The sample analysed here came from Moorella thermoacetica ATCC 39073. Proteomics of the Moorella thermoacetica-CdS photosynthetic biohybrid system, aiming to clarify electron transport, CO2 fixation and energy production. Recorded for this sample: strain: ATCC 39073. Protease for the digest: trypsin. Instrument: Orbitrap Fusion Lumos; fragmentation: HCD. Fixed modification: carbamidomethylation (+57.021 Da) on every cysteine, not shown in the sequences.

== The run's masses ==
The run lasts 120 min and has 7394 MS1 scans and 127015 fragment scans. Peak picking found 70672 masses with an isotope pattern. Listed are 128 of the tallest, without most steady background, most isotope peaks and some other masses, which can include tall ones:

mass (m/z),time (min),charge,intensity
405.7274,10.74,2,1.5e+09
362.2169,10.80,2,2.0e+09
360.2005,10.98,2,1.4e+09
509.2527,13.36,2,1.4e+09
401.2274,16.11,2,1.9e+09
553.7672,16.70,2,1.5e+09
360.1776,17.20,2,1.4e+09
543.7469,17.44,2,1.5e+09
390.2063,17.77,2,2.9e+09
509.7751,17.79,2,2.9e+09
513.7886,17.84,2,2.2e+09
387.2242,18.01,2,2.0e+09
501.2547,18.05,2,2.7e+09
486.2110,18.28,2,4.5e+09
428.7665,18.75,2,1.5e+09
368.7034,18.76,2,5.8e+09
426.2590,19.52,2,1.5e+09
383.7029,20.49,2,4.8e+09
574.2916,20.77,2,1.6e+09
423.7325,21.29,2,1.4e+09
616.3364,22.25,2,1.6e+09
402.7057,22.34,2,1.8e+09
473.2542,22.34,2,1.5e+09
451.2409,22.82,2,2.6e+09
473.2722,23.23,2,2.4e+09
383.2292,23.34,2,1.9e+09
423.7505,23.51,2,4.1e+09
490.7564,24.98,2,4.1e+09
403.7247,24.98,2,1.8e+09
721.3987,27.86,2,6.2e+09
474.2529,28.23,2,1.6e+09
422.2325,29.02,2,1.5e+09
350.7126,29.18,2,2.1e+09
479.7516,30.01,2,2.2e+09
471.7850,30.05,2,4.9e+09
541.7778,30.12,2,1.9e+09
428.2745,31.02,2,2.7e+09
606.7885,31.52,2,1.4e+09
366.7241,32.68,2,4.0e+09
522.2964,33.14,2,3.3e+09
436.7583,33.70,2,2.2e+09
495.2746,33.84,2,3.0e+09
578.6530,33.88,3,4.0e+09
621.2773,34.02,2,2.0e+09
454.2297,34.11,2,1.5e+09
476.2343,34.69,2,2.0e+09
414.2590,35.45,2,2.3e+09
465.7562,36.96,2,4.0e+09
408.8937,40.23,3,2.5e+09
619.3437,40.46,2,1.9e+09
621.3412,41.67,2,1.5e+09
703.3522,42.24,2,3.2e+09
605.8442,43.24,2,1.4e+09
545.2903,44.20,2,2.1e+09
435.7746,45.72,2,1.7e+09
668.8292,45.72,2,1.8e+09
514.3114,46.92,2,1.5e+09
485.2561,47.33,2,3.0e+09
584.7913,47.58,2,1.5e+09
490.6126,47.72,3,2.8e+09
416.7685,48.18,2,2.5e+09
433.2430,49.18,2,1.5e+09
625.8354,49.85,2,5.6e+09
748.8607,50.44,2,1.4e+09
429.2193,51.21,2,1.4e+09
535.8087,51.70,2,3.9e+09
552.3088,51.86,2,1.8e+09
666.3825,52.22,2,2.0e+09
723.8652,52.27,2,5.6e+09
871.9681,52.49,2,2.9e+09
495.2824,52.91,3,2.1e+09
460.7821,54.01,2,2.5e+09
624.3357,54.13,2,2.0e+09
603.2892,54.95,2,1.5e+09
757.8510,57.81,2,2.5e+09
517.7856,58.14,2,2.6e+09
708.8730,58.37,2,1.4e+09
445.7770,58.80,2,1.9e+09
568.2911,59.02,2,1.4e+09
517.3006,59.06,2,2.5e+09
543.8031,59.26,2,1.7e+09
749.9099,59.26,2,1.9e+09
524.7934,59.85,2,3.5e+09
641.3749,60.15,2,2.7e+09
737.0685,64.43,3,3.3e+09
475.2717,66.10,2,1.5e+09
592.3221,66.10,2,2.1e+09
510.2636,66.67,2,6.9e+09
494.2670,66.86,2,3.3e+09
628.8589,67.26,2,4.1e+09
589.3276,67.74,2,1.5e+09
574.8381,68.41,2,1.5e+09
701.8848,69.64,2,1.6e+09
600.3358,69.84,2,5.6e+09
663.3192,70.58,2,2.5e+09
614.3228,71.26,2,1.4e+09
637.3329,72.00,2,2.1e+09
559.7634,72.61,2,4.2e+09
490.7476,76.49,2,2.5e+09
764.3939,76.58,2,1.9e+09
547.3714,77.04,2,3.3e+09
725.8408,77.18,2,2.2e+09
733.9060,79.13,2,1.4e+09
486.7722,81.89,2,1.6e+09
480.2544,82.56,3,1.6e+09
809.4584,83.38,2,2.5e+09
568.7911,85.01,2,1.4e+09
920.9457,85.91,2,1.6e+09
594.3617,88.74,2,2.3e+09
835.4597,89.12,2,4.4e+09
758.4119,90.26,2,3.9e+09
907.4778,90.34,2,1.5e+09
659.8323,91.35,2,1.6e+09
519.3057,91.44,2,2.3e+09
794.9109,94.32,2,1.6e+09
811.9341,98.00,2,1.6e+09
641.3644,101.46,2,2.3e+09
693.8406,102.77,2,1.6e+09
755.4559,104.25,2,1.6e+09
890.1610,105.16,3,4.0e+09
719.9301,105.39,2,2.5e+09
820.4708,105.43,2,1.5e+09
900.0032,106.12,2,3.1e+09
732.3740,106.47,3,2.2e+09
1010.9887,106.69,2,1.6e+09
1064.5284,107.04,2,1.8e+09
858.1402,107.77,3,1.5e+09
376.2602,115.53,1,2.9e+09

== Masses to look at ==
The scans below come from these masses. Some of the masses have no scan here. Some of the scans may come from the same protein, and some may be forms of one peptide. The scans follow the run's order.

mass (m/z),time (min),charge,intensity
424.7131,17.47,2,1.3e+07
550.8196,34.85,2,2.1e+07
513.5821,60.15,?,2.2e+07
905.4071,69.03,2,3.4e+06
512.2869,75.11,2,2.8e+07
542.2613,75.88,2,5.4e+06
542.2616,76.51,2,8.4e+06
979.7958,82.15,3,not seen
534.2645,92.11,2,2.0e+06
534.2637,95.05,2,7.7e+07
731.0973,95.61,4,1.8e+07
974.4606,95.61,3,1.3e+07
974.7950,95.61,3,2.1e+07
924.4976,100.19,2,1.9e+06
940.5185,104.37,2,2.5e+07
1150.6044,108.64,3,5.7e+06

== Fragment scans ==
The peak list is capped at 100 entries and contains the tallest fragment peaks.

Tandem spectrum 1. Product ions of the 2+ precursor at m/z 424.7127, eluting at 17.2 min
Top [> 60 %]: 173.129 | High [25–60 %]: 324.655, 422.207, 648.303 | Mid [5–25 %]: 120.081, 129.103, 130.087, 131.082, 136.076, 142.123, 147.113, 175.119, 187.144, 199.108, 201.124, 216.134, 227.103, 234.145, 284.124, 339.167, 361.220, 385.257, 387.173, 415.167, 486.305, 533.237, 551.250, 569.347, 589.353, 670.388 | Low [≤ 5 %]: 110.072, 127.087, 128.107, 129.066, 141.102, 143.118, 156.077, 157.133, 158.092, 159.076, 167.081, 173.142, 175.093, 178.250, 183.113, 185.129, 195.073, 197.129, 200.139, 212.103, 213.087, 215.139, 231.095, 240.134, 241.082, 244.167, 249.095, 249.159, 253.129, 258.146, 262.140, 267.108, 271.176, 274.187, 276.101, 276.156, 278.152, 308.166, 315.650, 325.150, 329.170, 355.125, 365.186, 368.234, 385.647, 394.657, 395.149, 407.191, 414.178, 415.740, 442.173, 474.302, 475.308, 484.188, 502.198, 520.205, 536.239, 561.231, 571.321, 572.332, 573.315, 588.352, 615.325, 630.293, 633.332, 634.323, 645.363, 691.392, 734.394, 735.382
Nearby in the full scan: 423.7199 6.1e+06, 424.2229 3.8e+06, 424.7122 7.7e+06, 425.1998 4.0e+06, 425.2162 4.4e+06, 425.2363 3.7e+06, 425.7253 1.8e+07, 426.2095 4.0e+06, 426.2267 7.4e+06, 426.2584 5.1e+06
Peptide call: SIPEGMSK (99%)
Fragment matches:
- a2, 173.129
- y6, 648.303
- y6++, 324.655
- y4, 422.207
- int(PEG), 284.124
- y5, 551.250
- y1-H2O, 129.103
- y1, 147.113
- y2, 234.145
- int(PE), 227.103
- int(PE-CO), 199.108
- y1-NH3, 130.087
- b2, 201.124
- y5-H2O, 533.237
- int(PEGM), 415.167
- y2-H2O, 216.134
- y6-H2O, 630.293
- int(PEGMS), 502.198
- y3, 365.186
- y6-H2O++, 315.650
- b2-H2O, 183.113
- int(GMS), 276.101

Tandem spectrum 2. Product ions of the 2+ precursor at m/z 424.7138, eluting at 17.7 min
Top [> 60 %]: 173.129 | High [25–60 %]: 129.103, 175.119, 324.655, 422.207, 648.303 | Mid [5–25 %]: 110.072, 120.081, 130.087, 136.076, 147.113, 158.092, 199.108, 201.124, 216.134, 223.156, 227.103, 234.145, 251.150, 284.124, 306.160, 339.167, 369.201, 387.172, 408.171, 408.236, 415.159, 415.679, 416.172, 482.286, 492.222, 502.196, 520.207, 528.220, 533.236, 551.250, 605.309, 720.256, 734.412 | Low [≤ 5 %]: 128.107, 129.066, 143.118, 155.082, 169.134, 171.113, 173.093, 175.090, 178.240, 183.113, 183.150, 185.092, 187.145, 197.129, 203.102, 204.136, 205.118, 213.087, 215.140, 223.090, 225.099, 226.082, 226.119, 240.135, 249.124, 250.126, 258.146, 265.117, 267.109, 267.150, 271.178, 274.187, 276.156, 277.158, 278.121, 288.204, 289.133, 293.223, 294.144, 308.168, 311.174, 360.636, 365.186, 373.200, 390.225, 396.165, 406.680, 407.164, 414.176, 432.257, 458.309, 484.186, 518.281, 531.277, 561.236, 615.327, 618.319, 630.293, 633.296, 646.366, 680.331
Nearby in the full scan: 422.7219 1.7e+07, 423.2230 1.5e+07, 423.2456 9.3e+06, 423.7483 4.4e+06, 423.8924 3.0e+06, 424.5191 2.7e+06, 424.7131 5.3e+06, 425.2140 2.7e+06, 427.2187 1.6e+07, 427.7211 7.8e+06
Same precursor as scan 1 and at about the same time. Shared peaks include scan 1's b2, y1, y2, y3, y4, y5, y6 and y6++.
Peptide call: SIPEGMSK (99%)
Fragment matches:
- a2, 173.129
- y6, 648.303
- y6++, 324.655
- y1-H2O, 129.103
- y4, 422.207
- y5, 551.250
- int(PEG), 284.124
- y1, 147.113
- int(PE), 227.103
- y2, 234.145
- int(PE-CO), 199.108
- y1-NH3, 130.087
- b2, 201.124
- y5-H2O, 533.236
- int(PEGMS), 502.196
- y2-H2O, 216.134
- y6-H2O, 630.293
- y3, 365.186
- b2-H2O, 183.113

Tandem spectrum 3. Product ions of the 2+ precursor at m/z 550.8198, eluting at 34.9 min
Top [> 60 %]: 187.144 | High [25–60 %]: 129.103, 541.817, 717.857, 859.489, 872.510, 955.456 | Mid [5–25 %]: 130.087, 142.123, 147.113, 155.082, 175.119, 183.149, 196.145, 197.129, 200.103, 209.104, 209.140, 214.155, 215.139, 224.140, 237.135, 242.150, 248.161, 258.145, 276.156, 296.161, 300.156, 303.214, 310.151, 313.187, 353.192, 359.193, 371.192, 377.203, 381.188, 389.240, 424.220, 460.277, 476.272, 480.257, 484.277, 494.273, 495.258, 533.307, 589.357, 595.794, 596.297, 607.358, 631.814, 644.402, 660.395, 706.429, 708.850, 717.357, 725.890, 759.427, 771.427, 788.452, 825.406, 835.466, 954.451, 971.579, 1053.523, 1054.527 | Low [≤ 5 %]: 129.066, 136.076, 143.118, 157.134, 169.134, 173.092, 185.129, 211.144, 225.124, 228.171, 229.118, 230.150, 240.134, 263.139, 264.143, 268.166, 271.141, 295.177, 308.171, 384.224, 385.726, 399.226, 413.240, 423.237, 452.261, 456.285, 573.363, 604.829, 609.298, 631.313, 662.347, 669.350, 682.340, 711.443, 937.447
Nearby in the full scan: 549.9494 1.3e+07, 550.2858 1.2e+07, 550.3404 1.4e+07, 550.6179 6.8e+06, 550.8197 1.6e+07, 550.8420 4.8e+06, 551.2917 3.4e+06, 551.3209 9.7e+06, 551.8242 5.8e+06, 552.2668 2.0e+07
Peptide call: QLAQALVETK (99%)
Fragment matches:
- y1-H2O, 129.103
- precursor-H2O++, 541.817
- y8, 859.489
- y6, 660.395
- y2, 248.161
- a2, 214.155
- y1, 147.113
- y4, 476.272
- y3-H2O, 359.193
- y7-NH3, 771.427
- y5, 589.357
- y3, 377.203
- b6-H2O, 607.358
- b3, 313.187
- y7, 788.452
- b5-NH3, 495.258
- y1-NH3, 130.087
- b8-H2O, 835.466
- b5-H2O, 494.273
- b3-NH3, 296.161
- b2-H2O, 224.140
- b4-NH3, 424.220
- b7-H2O, 706.429
- b2, 242.150
- int(LAQA), 384.224
- int(AQA), 271.141
- int(ALVE), 413.240
- y7-H2O++, 385.726
- b2-NH3, 225.124
- y2-H2O, 230.150
- b4-H2O, 423.237

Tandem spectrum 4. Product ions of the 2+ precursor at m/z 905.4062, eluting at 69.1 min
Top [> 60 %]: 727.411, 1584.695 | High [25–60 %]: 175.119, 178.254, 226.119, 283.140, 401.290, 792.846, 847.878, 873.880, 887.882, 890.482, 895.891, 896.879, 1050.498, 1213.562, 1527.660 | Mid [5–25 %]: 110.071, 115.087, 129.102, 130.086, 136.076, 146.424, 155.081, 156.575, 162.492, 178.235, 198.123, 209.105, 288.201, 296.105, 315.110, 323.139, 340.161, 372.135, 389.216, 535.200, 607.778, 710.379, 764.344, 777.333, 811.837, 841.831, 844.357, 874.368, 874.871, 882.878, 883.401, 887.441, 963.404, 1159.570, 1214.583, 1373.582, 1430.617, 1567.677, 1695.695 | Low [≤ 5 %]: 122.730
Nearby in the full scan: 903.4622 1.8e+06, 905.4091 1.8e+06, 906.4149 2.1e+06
Peptide call: PQGPGCYCYPNDLLR (99%)
Fragment matches:
- y13, 1584.695
- y6, 727.411
- y8, 1050.498
- y9, 1213.562
- y12, 1527.660
- b2, 226.119
- precursor-NH3++, 896.879
- y7, 890.482
- y1, 175.119
- y3, 401.290
- y14-H2O++, 847.878
- b3, 283.140
- y13++, 792.846
- y11, 1430.617
- y10, 1373.582
- y2, 288.201
- a2, 198.123
- y12++, 764.344
- int(GPGC), 372.135
- int(PGC), 315.110
- y14-NH3, 1695.695
- y13-NH3, 1567.677
- int(CYPN), 535.200
- int(QGPG), 340.161
- int(GP), 155.081
- y6-NH3, 710.379
- imm(Y), 136.076

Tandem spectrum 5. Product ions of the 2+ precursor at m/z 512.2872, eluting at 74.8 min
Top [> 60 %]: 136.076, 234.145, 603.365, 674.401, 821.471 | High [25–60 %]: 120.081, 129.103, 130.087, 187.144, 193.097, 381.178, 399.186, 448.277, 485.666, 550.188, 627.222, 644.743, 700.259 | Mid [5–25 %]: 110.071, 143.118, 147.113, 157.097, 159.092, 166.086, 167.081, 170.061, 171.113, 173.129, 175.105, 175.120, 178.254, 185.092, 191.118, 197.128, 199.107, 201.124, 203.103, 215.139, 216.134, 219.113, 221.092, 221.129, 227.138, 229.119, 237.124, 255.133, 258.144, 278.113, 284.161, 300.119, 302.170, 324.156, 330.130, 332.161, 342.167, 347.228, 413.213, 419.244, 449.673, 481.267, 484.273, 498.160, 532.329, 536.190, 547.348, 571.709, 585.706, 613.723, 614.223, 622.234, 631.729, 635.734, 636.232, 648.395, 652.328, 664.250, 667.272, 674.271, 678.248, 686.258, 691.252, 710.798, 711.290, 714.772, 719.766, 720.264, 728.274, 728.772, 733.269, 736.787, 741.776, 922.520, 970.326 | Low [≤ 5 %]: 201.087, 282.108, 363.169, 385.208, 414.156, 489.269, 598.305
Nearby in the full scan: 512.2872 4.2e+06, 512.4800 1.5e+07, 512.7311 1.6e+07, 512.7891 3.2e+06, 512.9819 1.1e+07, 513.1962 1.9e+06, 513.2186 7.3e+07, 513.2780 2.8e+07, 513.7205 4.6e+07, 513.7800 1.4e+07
Peptide call: TTFAALMIR (99%)
Fragment matches:
- y7, 821.471
- y6, 674.401
- y5, 603.365
- imm(F), 120.081
- y4, 532.329
- a2, 175.105
- b2, 203.103
- b3-H2O, 332.161
- y3, 419.244
- b2-H2O, 185.092
- y1, 175.120
- y8, 922.520

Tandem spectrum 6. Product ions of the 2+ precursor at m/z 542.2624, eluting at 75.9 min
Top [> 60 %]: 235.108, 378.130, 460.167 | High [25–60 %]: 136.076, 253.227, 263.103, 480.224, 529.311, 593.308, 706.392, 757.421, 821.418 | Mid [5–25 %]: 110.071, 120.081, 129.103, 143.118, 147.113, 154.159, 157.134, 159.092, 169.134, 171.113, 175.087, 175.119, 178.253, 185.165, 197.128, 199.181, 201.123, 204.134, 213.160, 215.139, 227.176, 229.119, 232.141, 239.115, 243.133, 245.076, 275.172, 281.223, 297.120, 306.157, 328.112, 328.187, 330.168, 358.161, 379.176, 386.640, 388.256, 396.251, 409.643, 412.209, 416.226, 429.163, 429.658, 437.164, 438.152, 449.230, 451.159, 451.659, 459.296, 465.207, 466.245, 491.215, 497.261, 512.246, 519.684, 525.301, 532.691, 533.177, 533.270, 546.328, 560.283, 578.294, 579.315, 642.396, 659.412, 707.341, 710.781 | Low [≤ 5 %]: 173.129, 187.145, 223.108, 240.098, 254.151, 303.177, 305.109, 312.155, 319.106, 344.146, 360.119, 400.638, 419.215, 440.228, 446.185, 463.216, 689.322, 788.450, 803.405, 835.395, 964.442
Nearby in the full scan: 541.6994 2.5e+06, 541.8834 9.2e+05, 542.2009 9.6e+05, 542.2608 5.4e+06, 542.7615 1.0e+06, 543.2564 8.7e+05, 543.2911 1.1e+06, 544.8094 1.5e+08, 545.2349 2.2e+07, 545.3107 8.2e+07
Peptide call: DFDLLTM[Oxidation]GR (99%)
Fragment matches:
- a2, 235.108
- b3, 378.130
- y5, 593.308
- y4, 480.224
- y7, 821.418
- y7-CH4SO, 757.421
- y5-CH4SO, 529.311
- y6, 706.392
- b2, 263.103
- y4-CH4SO, 416.226
- y6-CH4SO, 642.396
- imm(F), 120.081
- y1, 175.119
- b4, 491.215
- y2, 232.141
- y3, 379.176
- b3-H2O, 360.119
- y7-H2O, 803.405
- a4, 463.216

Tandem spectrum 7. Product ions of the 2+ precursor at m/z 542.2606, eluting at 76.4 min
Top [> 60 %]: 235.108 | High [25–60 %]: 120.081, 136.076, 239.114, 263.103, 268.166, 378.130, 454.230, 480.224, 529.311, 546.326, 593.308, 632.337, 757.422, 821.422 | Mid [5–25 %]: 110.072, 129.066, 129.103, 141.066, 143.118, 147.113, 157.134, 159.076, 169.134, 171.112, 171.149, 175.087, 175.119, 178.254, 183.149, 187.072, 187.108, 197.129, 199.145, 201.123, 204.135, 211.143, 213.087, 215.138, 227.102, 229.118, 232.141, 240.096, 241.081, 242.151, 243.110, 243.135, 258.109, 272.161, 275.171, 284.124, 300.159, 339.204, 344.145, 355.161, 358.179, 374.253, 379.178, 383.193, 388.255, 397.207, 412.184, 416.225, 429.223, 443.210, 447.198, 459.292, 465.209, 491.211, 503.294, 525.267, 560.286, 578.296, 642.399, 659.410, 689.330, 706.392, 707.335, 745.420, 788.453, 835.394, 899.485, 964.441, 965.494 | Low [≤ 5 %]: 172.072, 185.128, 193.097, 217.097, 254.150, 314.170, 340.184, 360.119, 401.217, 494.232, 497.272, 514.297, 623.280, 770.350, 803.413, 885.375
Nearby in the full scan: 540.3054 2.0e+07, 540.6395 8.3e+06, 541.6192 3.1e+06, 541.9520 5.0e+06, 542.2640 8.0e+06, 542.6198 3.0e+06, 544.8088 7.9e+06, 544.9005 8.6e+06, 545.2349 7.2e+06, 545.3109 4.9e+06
Same precursor as scan 6. The peaks in common include that scan's b4, y1, y2, y3, y4, y5, y6 and y7.
Peptide call: DFDLLTM[Oxidation]GR (99%)
Fragment matches:
- a2, 235.108
- b3, 378.130
- y5, 593.308
- y4, 480.224
- y7-CH4SO, 757.422
- y7, 821.422
- b2, 263.103
- y5-CH4SO, 529.311
- imm(F), 120.081
- y4-CH4SO, 416.225
- y6, 706.392
- y1, 175.119
- b4, 491.211
- y2, 232.141
- y3, 379.178
- b3-H2O, 360.119
- y7-H2O, 803.413

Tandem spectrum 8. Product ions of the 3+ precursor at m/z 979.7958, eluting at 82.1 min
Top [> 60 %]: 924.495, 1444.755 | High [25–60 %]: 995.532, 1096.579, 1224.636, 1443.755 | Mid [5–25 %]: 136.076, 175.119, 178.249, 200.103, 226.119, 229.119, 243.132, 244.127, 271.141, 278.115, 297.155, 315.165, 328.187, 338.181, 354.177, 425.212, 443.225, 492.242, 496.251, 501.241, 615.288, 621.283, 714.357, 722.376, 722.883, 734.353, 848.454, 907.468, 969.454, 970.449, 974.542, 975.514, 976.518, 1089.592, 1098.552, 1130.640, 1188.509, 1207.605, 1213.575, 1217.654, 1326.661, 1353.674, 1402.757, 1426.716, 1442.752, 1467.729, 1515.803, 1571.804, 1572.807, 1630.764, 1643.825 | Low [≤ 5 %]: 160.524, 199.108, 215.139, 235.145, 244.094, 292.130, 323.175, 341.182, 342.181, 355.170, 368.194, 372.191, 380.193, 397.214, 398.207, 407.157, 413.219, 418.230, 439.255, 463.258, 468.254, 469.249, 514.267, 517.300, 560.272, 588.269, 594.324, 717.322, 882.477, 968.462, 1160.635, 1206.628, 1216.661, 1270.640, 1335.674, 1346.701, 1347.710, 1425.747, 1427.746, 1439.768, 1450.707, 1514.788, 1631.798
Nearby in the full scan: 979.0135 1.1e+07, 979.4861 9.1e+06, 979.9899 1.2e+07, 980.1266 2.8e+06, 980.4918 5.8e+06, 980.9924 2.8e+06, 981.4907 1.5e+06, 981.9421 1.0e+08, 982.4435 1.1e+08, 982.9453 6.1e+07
Peptide call: HLETLSDNYDYM[Oxidation]IIDSEAGLEHISR (90%)
Fragment matches:
- imm(Y), 136.076
- y1, 175.119
- y11, 1213.575
- b10, 1188.509
- y10, 1098.552
- y12, 1326.661
- y8, 882.477
- b6++, 341.182
- b3, 380.193
- y7-H2O++, 397.214
- b5, 594.324
- y13, 1439.768
Probably mixed in: AATAAGAPEGAIQLIETTDR/2 at m/z 978.51, with b3 244.127, b4 315.165, b6 443.225, y4 492.242, y5 621.283, y8 975.514, y13 1442.752

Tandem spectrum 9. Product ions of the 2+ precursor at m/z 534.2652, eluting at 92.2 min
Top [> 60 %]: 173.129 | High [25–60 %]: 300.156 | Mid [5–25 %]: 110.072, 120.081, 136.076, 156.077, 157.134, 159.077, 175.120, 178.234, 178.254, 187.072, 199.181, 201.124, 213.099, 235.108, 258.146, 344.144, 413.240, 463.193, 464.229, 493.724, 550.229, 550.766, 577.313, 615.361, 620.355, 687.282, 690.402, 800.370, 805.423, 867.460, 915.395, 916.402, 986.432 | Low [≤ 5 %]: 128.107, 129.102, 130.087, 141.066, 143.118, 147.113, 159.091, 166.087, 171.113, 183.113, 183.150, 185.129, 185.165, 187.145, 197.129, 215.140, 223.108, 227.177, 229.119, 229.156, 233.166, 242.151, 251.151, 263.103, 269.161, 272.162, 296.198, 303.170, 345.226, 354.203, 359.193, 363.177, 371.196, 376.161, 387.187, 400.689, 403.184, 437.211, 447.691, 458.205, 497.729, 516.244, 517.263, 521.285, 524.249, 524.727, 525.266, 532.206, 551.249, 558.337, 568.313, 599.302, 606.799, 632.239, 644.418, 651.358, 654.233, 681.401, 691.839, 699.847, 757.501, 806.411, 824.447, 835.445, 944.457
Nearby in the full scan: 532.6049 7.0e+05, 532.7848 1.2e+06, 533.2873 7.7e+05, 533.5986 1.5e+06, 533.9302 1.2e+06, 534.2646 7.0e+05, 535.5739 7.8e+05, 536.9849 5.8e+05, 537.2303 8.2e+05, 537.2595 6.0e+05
Relative to scan 7, the neutral mass is about 15.99 Da lighter. Recurring here: that scan's b2 and y1. Shifted by that mass: scan 7's y4 to 464.229, y5 to 577.313, y6 to 690.402, y7 to 805.423.
Peptide call: DFDLLTMGR (85%)
Fragment matches:
- y7, 805.423
- a2, 235.108
- imm(F), 120.081
- y5, 577.313
- y1, 175.120
- y4, 464.229
- y6, 690.402
- b2, 263.103
- y3, 363.177

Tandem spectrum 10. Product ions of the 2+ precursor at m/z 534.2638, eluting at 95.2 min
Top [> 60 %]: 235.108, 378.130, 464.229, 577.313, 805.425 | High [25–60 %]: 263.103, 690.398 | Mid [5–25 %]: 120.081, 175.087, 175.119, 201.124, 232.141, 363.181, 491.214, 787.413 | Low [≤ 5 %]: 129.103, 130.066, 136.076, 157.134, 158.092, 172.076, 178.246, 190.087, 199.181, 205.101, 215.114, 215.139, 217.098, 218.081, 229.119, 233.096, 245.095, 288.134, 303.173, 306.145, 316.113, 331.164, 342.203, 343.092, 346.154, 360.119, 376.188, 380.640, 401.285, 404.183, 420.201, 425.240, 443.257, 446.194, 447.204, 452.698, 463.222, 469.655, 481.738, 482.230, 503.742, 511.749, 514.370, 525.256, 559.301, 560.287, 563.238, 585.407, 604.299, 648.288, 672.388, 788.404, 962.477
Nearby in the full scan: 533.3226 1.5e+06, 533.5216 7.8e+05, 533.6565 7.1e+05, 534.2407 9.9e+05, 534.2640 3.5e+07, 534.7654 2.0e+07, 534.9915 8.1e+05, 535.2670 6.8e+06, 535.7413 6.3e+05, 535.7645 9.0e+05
The same precursor as scan 9, but 3 min later. The peaks in common include scan 9's b2, y1, y3, y4, y5, y6 and y7.
Peptide call: DFDLLTMGR (99%)
Fragment matches:
- a2, 235.108
- y7, 805.425
- y5, 577.313
- y4, 464.229
- b3, 378.130
- y6, 690.398
- b2, 263.103
- y3, 363.181
- imm(F), 120.081
- b4, 491.214
- int(DL-CO), 201.124
- y2, 232.141
- y1, 175.119
- y7-H2O, 787.413
- y5-H2O, 559.301
- b3-H2O, 360.119
- int(DL), 229.119
- y2-NH3, 215.114
- y4-NH3, 447.204
- a4, 463.222
- y3-NH3, 346.154
- y5-NH3, 560.287
- y6-H2O, 672.388
- int(DLL), 342.203
- y7-NH3, 788.404
- b2-H2O, 245.095
- y1-NH3, 158.092
- b5, 604.299
- int(FDL), 376.188
- precursor-H2O++, 525.256
- int(LT), 215.139
- int(TM-CO), 205.101
- int(TM), 233.096

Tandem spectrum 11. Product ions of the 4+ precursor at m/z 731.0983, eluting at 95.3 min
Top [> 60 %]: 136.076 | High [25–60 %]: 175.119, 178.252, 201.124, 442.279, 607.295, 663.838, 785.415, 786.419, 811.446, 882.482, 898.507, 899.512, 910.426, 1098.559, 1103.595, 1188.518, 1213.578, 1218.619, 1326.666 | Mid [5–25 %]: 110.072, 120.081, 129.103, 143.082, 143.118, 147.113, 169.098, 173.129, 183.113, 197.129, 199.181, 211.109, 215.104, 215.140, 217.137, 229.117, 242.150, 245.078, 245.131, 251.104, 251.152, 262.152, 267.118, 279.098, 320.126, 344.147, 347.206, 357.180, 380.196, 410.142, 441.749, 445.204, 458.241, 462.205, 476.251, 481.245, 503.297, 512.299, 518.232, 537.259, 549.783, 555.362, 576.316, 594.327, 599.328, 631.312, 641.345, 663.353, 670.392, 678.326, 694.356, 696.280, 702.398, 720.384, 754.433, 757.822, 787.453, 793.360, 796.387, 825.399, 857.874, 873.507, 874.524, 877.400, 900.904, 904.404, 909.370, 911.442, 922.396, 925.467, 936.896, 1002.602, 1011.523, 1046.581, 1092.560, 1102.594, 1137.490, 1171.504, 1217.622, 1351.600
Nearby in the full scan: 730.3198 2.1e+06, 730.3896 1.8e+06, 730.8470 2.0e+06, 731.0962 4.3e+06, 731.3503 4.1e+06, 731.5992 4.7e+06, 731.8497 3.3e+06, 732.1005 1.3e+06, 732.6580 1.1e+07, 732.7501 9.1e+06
Against scan 8, this peptide measures about 16.00 Da lighter. The peaks in common include that scan's b3, b5, b10, y1, y8, y10, y11 and y12.
Peptide call: HLETLSDNYDYMIIDSEAGLEHISR (99%)
Fragment matches:
- imm(Y), 136.076
- y11, 1213.578
- b10, 1188.518
- y1, 175.119
- y7, 811.446
- y11++, 607.295
- y8, 882.482
- b8, 910.426
- y12, 1326.666
- y12++, 663.838
- y10, 1098.559
- y4, 512.299
- b5, 594.327
- b7, 796.387
- y13++, 720.384
- y10++, 549.783
- y5, 641.345
- y9, 1011.523
- int(AGL), 242.150
- y2, 262.152
- b11, 1351.600
- b10-NH3, 1171.504
- b2, 251.152
- b4, 481.245
- imm(H), 110.072
- b3, 380.196
- b5-H2O, 576.316
- int(DYM), 410.142
- y8++, 441.749
- y6, 754.433
- b6-H2O, 663.353
- b9++, 537.259

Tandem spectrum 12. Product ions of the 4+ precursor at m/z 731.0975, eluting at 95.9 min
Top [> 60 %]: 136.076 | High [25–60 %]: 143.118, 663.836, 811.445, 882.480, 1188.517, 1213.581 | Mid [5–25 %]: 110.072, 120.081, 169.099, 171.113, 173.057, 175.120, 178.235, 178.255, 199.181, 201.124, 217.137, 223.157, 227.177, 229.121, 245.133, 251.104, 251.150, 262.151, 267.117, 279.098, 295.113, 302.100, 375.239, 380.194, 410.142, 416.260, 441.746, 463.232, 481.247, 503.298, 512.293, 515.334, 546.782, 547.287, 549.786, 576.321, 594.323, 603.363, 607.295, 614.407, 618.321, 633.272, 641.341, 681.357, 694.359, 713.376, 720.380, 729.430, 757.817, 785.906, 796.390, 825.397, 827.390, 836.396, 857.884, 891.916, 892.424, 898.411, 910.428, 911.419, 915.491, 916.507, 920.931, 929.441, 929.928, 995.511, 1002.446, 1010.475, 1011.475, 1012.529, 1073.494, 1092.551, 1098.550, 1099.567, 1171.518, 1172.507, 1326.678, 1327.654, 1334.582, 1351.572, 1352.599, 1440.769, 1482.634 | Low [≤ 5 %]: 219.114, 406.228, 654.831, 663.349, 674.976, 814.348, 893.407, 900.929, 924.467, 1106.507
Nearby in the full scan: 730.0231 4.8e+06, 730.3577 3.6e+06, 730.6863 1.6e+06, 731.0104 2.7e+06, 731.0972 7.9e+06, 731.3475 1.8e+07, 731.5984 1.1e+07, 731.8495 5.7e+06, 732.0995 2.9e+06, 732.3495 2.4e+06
The same precursor as scan 11. Shared peaks include that scan's y8++, y10, y10++, y11, y11++, y12, y12++ and y13++.
Peptide call: HLETLSDNYDYMIIDSEAGLEHISR (99%)
Fragment matches:
- imm(Y), 136.076
- y11, 1213.581
- int(GL-CO), 143.118
- b10, 1188.517
- y7, 811.445
- y8, 882.480
- y12++, 663.836
- y11++, 607.295
- y10, 1098.550
- b8, 910.428
- y12, 1326.678
- b7, 796.390
- int(MI-CO), 217.137
- y4, 512.293
- y5, 641.341
- b5, 594.323
- y1, 175.120
- int(II-CO), 199.181
- y2, 262.151
- b11, 1351.572
- b2, 251.150
- int(YD), 279.098
- y13++, 720.380
- y10++, 549.786
- b4, 481.247
- int(YD-CO), 251.104
- int(YM), 295.113
- b6, 681.357
- y14++, 785.906
- y3, 375.239
- b5-H2O, 576.321
- b8-H2O, 892.424
- int(YM-CO), 267.117
- int(MI), 245.133
- int(DYM), 410.142
- imm(H), 110.072
- y8++, 441.746
- int(ID), 229.121
- int(II), 227.177
- b4-H2O, 463.232
- int(LS), 201.124
- int(GL), 171.113
- b3, 380.194
- b9, 1073.494
- b12, 1482.634
- a2, 223.157
- y12-H2O++, 654.831
- b6-H2O, 663.349
- b8-NH3, 893.407
- y7++, 406.228

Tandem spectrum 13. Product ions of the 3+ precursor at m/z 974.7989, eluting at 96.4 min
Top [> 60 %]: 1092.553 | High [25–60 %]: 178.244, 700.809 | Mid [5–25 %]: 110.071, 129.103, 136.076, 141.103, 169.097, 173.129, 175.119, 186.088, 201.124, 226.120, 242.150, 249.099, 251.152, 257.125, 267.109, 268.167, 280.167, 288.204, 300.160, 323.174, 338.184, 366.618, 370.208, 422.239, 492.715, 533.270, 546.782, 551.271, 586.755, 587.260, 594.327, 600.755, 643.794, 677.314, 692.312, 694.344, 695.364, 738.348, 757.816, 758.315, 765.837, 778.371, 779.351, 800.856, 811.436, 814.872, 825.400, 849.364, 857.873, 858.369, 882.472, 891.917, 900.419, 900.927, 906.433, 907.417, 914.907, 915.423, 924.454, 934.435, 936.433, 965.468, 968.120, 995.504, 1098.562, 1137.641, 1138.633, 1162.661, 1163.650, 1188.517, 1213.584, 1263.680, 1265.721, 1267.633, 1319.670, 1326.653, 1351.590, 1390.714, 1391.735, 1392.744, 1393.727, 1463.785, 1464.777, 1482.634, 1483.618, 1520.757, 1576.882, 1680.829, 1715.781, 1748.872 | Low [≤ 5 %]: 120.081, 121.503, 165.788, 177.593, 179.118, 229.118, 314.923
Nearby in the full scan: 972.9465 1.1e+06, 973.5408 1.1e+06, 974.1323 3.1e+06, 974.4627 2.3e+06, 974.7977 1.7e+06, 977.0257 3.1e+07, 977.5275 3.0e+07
Peptide call: HLETLSDNYDYMIIDSEAGLEHISR selected as M+1 (90%)
Fragment matches:
- imm(Y), 136.076
- y1, 175.119
- y11, 1213.584
- b11, 1351.590
- y10, 1098.562
- b10, 1188.517
- imm(H), 110.071
- y8, 882.472
- y7, 811.436
- y12, 1326.653
- b5, 594.327
- b12, 1482.634
- b2, 251.152
- b7-H2O, 778.371
- y3-H2O++, 179.118

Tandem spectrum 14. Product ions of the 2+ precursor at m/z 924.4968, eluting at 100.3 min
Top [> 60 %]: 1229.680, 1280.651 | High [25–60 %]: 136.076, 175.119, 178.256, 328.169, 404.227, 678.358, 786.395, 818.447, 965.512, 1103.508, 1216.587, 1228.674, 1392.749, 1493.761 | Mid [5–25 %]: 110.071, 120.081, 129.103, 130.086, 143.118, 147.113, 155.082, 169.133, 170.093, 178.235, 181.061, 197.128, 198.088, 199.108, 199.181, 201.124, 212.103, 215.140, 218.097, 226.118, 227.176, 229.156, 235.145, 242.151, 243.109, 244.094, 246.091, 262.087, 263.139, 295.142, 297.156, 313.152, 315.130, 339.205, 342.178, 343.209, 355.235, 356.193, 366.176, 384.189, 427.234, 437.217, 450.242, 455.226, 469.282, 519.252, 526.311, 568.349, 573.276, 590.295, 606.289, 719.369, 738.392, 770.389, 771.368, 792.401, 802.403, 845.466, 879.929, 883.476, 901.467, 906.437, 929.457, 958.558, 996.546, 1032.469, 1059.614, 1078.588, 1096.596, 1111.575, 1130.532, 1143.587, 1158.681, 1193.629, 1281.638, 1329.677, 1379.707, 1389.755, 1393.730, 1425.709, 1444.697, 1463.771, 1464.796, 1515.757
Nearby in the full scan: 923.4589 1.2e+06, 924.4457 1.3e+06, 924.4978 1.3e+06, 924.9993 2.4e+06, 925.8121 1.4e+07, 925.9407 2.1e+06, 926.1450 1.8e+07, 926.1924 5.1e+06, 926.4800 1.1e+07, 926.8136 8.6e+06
Peptide call: IIQNVSDLFVISDASAR (99%)
Fragment matches:
- y12, 1280.651
- y4, 404.227
- y9, 965.512
- y8, 818.447
- y1, 175.119
- y14, 1493.761
- y7, 719.369
- y10, 1078.588
- y14-H2O++, 738.392
- a2, 199.181
- y5, 519.252
- y11, 1193.629
- y6, 606.289
- y13, 1379.707
- b8, 883.476
- imm(F), 120.081
- b2, 227.176
- b7, 770.389
- y15-H2O++, 802.403
- int(IQN), 356.193
- b3, 355.235
- b5, 568.349
- int(QNV), 342.178
- b4, 469.282

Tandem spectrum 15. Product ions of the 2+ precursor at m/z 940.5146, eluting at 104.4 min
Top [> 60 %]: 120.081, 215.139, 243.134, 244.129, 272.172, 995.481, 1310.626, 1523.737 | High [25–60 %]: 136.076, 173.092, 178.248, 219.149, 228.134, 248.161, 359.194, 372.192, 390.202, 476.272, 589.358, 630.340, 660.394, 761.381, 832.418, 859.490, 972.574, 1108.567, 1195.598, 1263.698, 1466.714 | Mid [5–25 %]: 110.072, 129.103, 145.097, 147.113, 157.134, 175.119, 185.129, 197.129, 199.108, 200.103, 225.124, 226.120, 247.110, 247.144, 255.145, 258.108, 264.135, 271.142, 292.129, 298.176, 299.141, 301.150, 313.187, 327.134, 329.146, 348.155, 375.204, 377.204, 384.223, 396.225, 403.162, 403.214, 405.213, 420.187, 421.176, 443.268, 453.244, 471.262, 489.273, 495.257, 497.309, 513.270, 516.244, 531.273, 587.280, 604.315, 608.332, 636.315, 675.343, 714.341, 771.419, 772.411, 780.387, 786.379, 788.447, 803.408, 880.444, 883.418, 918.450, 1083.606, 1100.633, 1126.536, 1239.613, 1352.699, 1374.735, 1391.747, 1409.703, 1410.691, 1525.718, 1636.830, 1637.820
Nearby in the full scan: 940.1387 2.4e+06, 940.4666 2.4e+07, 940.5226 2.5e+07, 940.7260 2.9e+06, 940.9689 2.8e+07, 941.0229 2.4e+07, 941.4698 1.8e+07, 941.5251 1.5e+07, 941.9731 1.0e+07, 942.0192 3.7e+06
Compared with scan 3, the neutral mass is about 779.39 Da heavier. Recurring here: that scan's y1, y2, y3, y4, y5, y6, y7 and y8.
Peptide call: EIFVQYQLAQALVETK (99%)
Fragment matches:
- b2, 243.134
- a2, 215.139
- imm(F), 120.081
- b3, 390.202
- y8, 859.490
- y11, 1263.698
- b3-H2O, 372.192
- imm(Y), 136.076
- y9, 972.574
- y3-H2O, 359.194
- y2, 248.161
- y4, 476.272
- y5, 589.358
- y6, 660.394
- y10, 1100.633
- y3, 377.204
- y7, 788.447
- y12, 1391.747
- int(QLA), 313.187
- int(FVQ), 375.204
- int(LAQA), 384.223
- y7-NH3, 771.419
- y12-NH3, 1374.735
- y10-NH3, 1083.606
- b4-H2O, 471.262
- b2-H2O, 225.124
- int(QYQ), 420.187
- y1-H2O, 129.103
- b4, 489.273
- y1, 147.113
- b6, 780.387
- int(AQA), 271.142
- int(YQL), 405.213
Probably mixed in: TAALGGVDSLYAMVQMPR/2 at m/z 940.47, with b2 173.092, y1 175.119, b3 244.129, y2 272.172, y3 403.214, y4 531.273, y5 630.340, y6 761.381, y7 832.418, y8 995.481, y9 1108.567, y10 1195.598, y11 1310.626, y12 1409.703, y13 1466.714, y14 1523.737, y15 1636.830

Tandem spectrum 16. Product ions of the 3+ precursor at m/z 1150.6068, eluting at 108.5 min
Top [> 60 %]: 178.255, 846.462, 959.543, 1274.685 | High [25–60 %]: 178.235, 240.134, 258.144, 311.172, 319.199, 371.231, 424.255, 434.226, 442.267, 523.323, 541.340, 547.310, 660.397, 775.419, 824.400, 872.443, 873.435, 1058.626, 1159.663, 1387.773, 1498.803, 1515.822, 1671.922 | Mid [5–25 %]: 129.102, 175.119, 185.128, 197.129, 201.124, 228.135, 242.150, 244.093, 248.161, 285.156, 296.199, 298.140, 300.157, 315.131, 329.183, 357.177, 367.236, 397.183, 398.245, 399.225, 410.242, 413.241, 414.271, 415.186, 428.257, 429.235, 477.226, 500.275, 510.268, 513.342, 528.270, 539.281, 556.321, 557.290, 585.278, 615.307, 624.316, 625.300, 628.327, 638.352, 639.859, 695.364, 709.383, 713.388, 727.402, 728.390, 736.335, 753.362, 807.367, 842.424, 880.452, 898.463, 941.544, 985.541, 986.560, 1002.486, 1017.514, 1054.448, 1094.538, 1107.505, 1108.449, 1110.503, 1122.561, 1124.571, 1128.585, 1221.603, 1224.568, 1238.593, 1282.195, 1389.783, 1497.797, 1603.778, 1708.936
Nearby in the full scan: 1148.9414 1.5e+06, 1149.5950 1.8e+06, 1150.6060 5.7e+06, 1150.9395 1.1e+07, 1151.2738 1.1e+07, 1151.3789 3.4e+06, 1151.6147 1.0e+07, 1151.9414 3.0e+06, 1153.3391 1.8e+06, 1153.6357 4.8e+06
Peptide call: GSILAVDADPNANLNEALGVQIDTVIADILDATK (99%)
Fragment matches:
- y9, 959.543
- y12, 1274.685
- y8, 846.462
- b3-H2O, 240.134
- y13, 1387.773
- y14, 1515.822
- y7, 775.419
- b5, 442.267
- y4, 434.226
- y6, 660.397
- y11, 1159.663
- b5-H2O, 424.255
- b6-H2O, 523.323
- y5, 547.310
- y16, 1671.922
- b3, 258.144
- y3, 319.199
- b6, 541.340
- y10, 1058.626
- b4, 371.231
- y14-NH3, 1498.803
- int(GVQ), 285.156
- y1-H2O, 129.102
- int(PNANL), 510.268
- int(IAD), 300.157
- int(LNE), 357.177
- b8, 727.402
- int(NE), 244.093
- a5, 414.271
- int(PNAN), 397.183
- int(NL), 228.135
- int(NEA), 315.131
- int(LA), 185.128
- y2, 248.161
- b7-H2O, 638.352
- int(QI), 242.150
- int(IDTV), 429.235
- b12, 1124.571
- int(PNANLN), 624.316
- a6, 513.342
- int(LAVD), 399.225
- b13, 1238.593
- b9, 842.424
- b8-H2O, 709.383
- y9-H2O, 941.544
- int(SI), 201.124
- int(IADI), 413.241

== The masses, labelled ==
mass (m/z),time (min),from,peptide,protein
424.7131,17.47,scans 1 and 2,SIPEGMSK,"Cobyrinic acid a,c-diamide synthase (Q2RJ76)"
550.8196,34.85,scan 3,QLAQALVETK,"Cobyrinic acid a,c-diamide synthase (Q2RJ76)"
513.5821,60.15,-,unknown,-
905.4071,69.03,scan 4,PQGPGCYCYPNDLLR,"Cobyrinic acid a,c-diamide synthase (Q2RJ76)"
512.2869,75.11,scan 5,TTFAALMIR,"Cobyrinic acid a,c-diamide synthase (Q2RJ76)"
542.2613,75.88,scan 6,DFDLLTM[Oxidation]GR,"Cobyrinic acid a,c-diamide synthase (Q2RJ76)"
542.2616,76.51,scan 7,DFDLLTM[Oxidation]GR,"Cobyrinic acid a,c-diamide synthase (Q2RJ76)"
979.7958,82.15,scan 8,HLETLSDNYDYM[Oxidation]IIDSEAGLEHISR,"Cobyrinic acid a,c-diamide synthase (Q2RJ76)"
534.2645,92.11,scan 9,DFDLLTMGR,"Cobyrinic acid a,c-diamide synthase (Q2RJ76)"
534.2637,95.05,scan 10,DFDLLTMGR,"Cobyrinic acid a,c-diamide synthase (Q2RJ76)"
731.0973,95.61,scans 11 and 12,HLETLSDNYDYMIIDSEAGLEHISR,"Cobyrinic acid a,c-diamide synthase (Q2RJ76)"
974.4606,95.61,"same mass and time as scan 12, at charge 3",HLETLSDNYDYMIIDSEAGLEHISR,"Cobyrinic acid a,c-diamide synthase (Q2RJ76)"
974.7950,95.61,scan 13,HLETLSDNYDYMIIDSEAGLEHISR selected as M+1,"Cobyrinic acid a,c-diamide synthase (Q2RJ76)"
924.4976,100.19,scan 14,IIQNVSDLFVISDASAR,"Cobyrinic acid a,c-diamide synthase (Q2RJ76)"
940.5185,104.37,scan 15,EIFVQYQLAQALVETK,"Cobyrinic acid a,c-diamide synthase (Q2RJ76)"
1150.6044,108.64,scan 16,GSILAVDADPNANLNEALGVQIDTVIADILDATK,"Cobyrinic acid a,c-diamide synthase (Q2RJ76)"

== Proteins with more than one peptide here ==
- Scans 1, 2, 3, 4, 5, 6, 7, 8, 9, 10, 11, 12, 13, 14, 15 and 16: 9 peptides of Cobyrinic acid a,c-diamide synthase (Moth_1199, Q2RJ76). These scans cover residues 16-24, 32-65, 69-116, 118-142 and 144-160 of its 249 residues.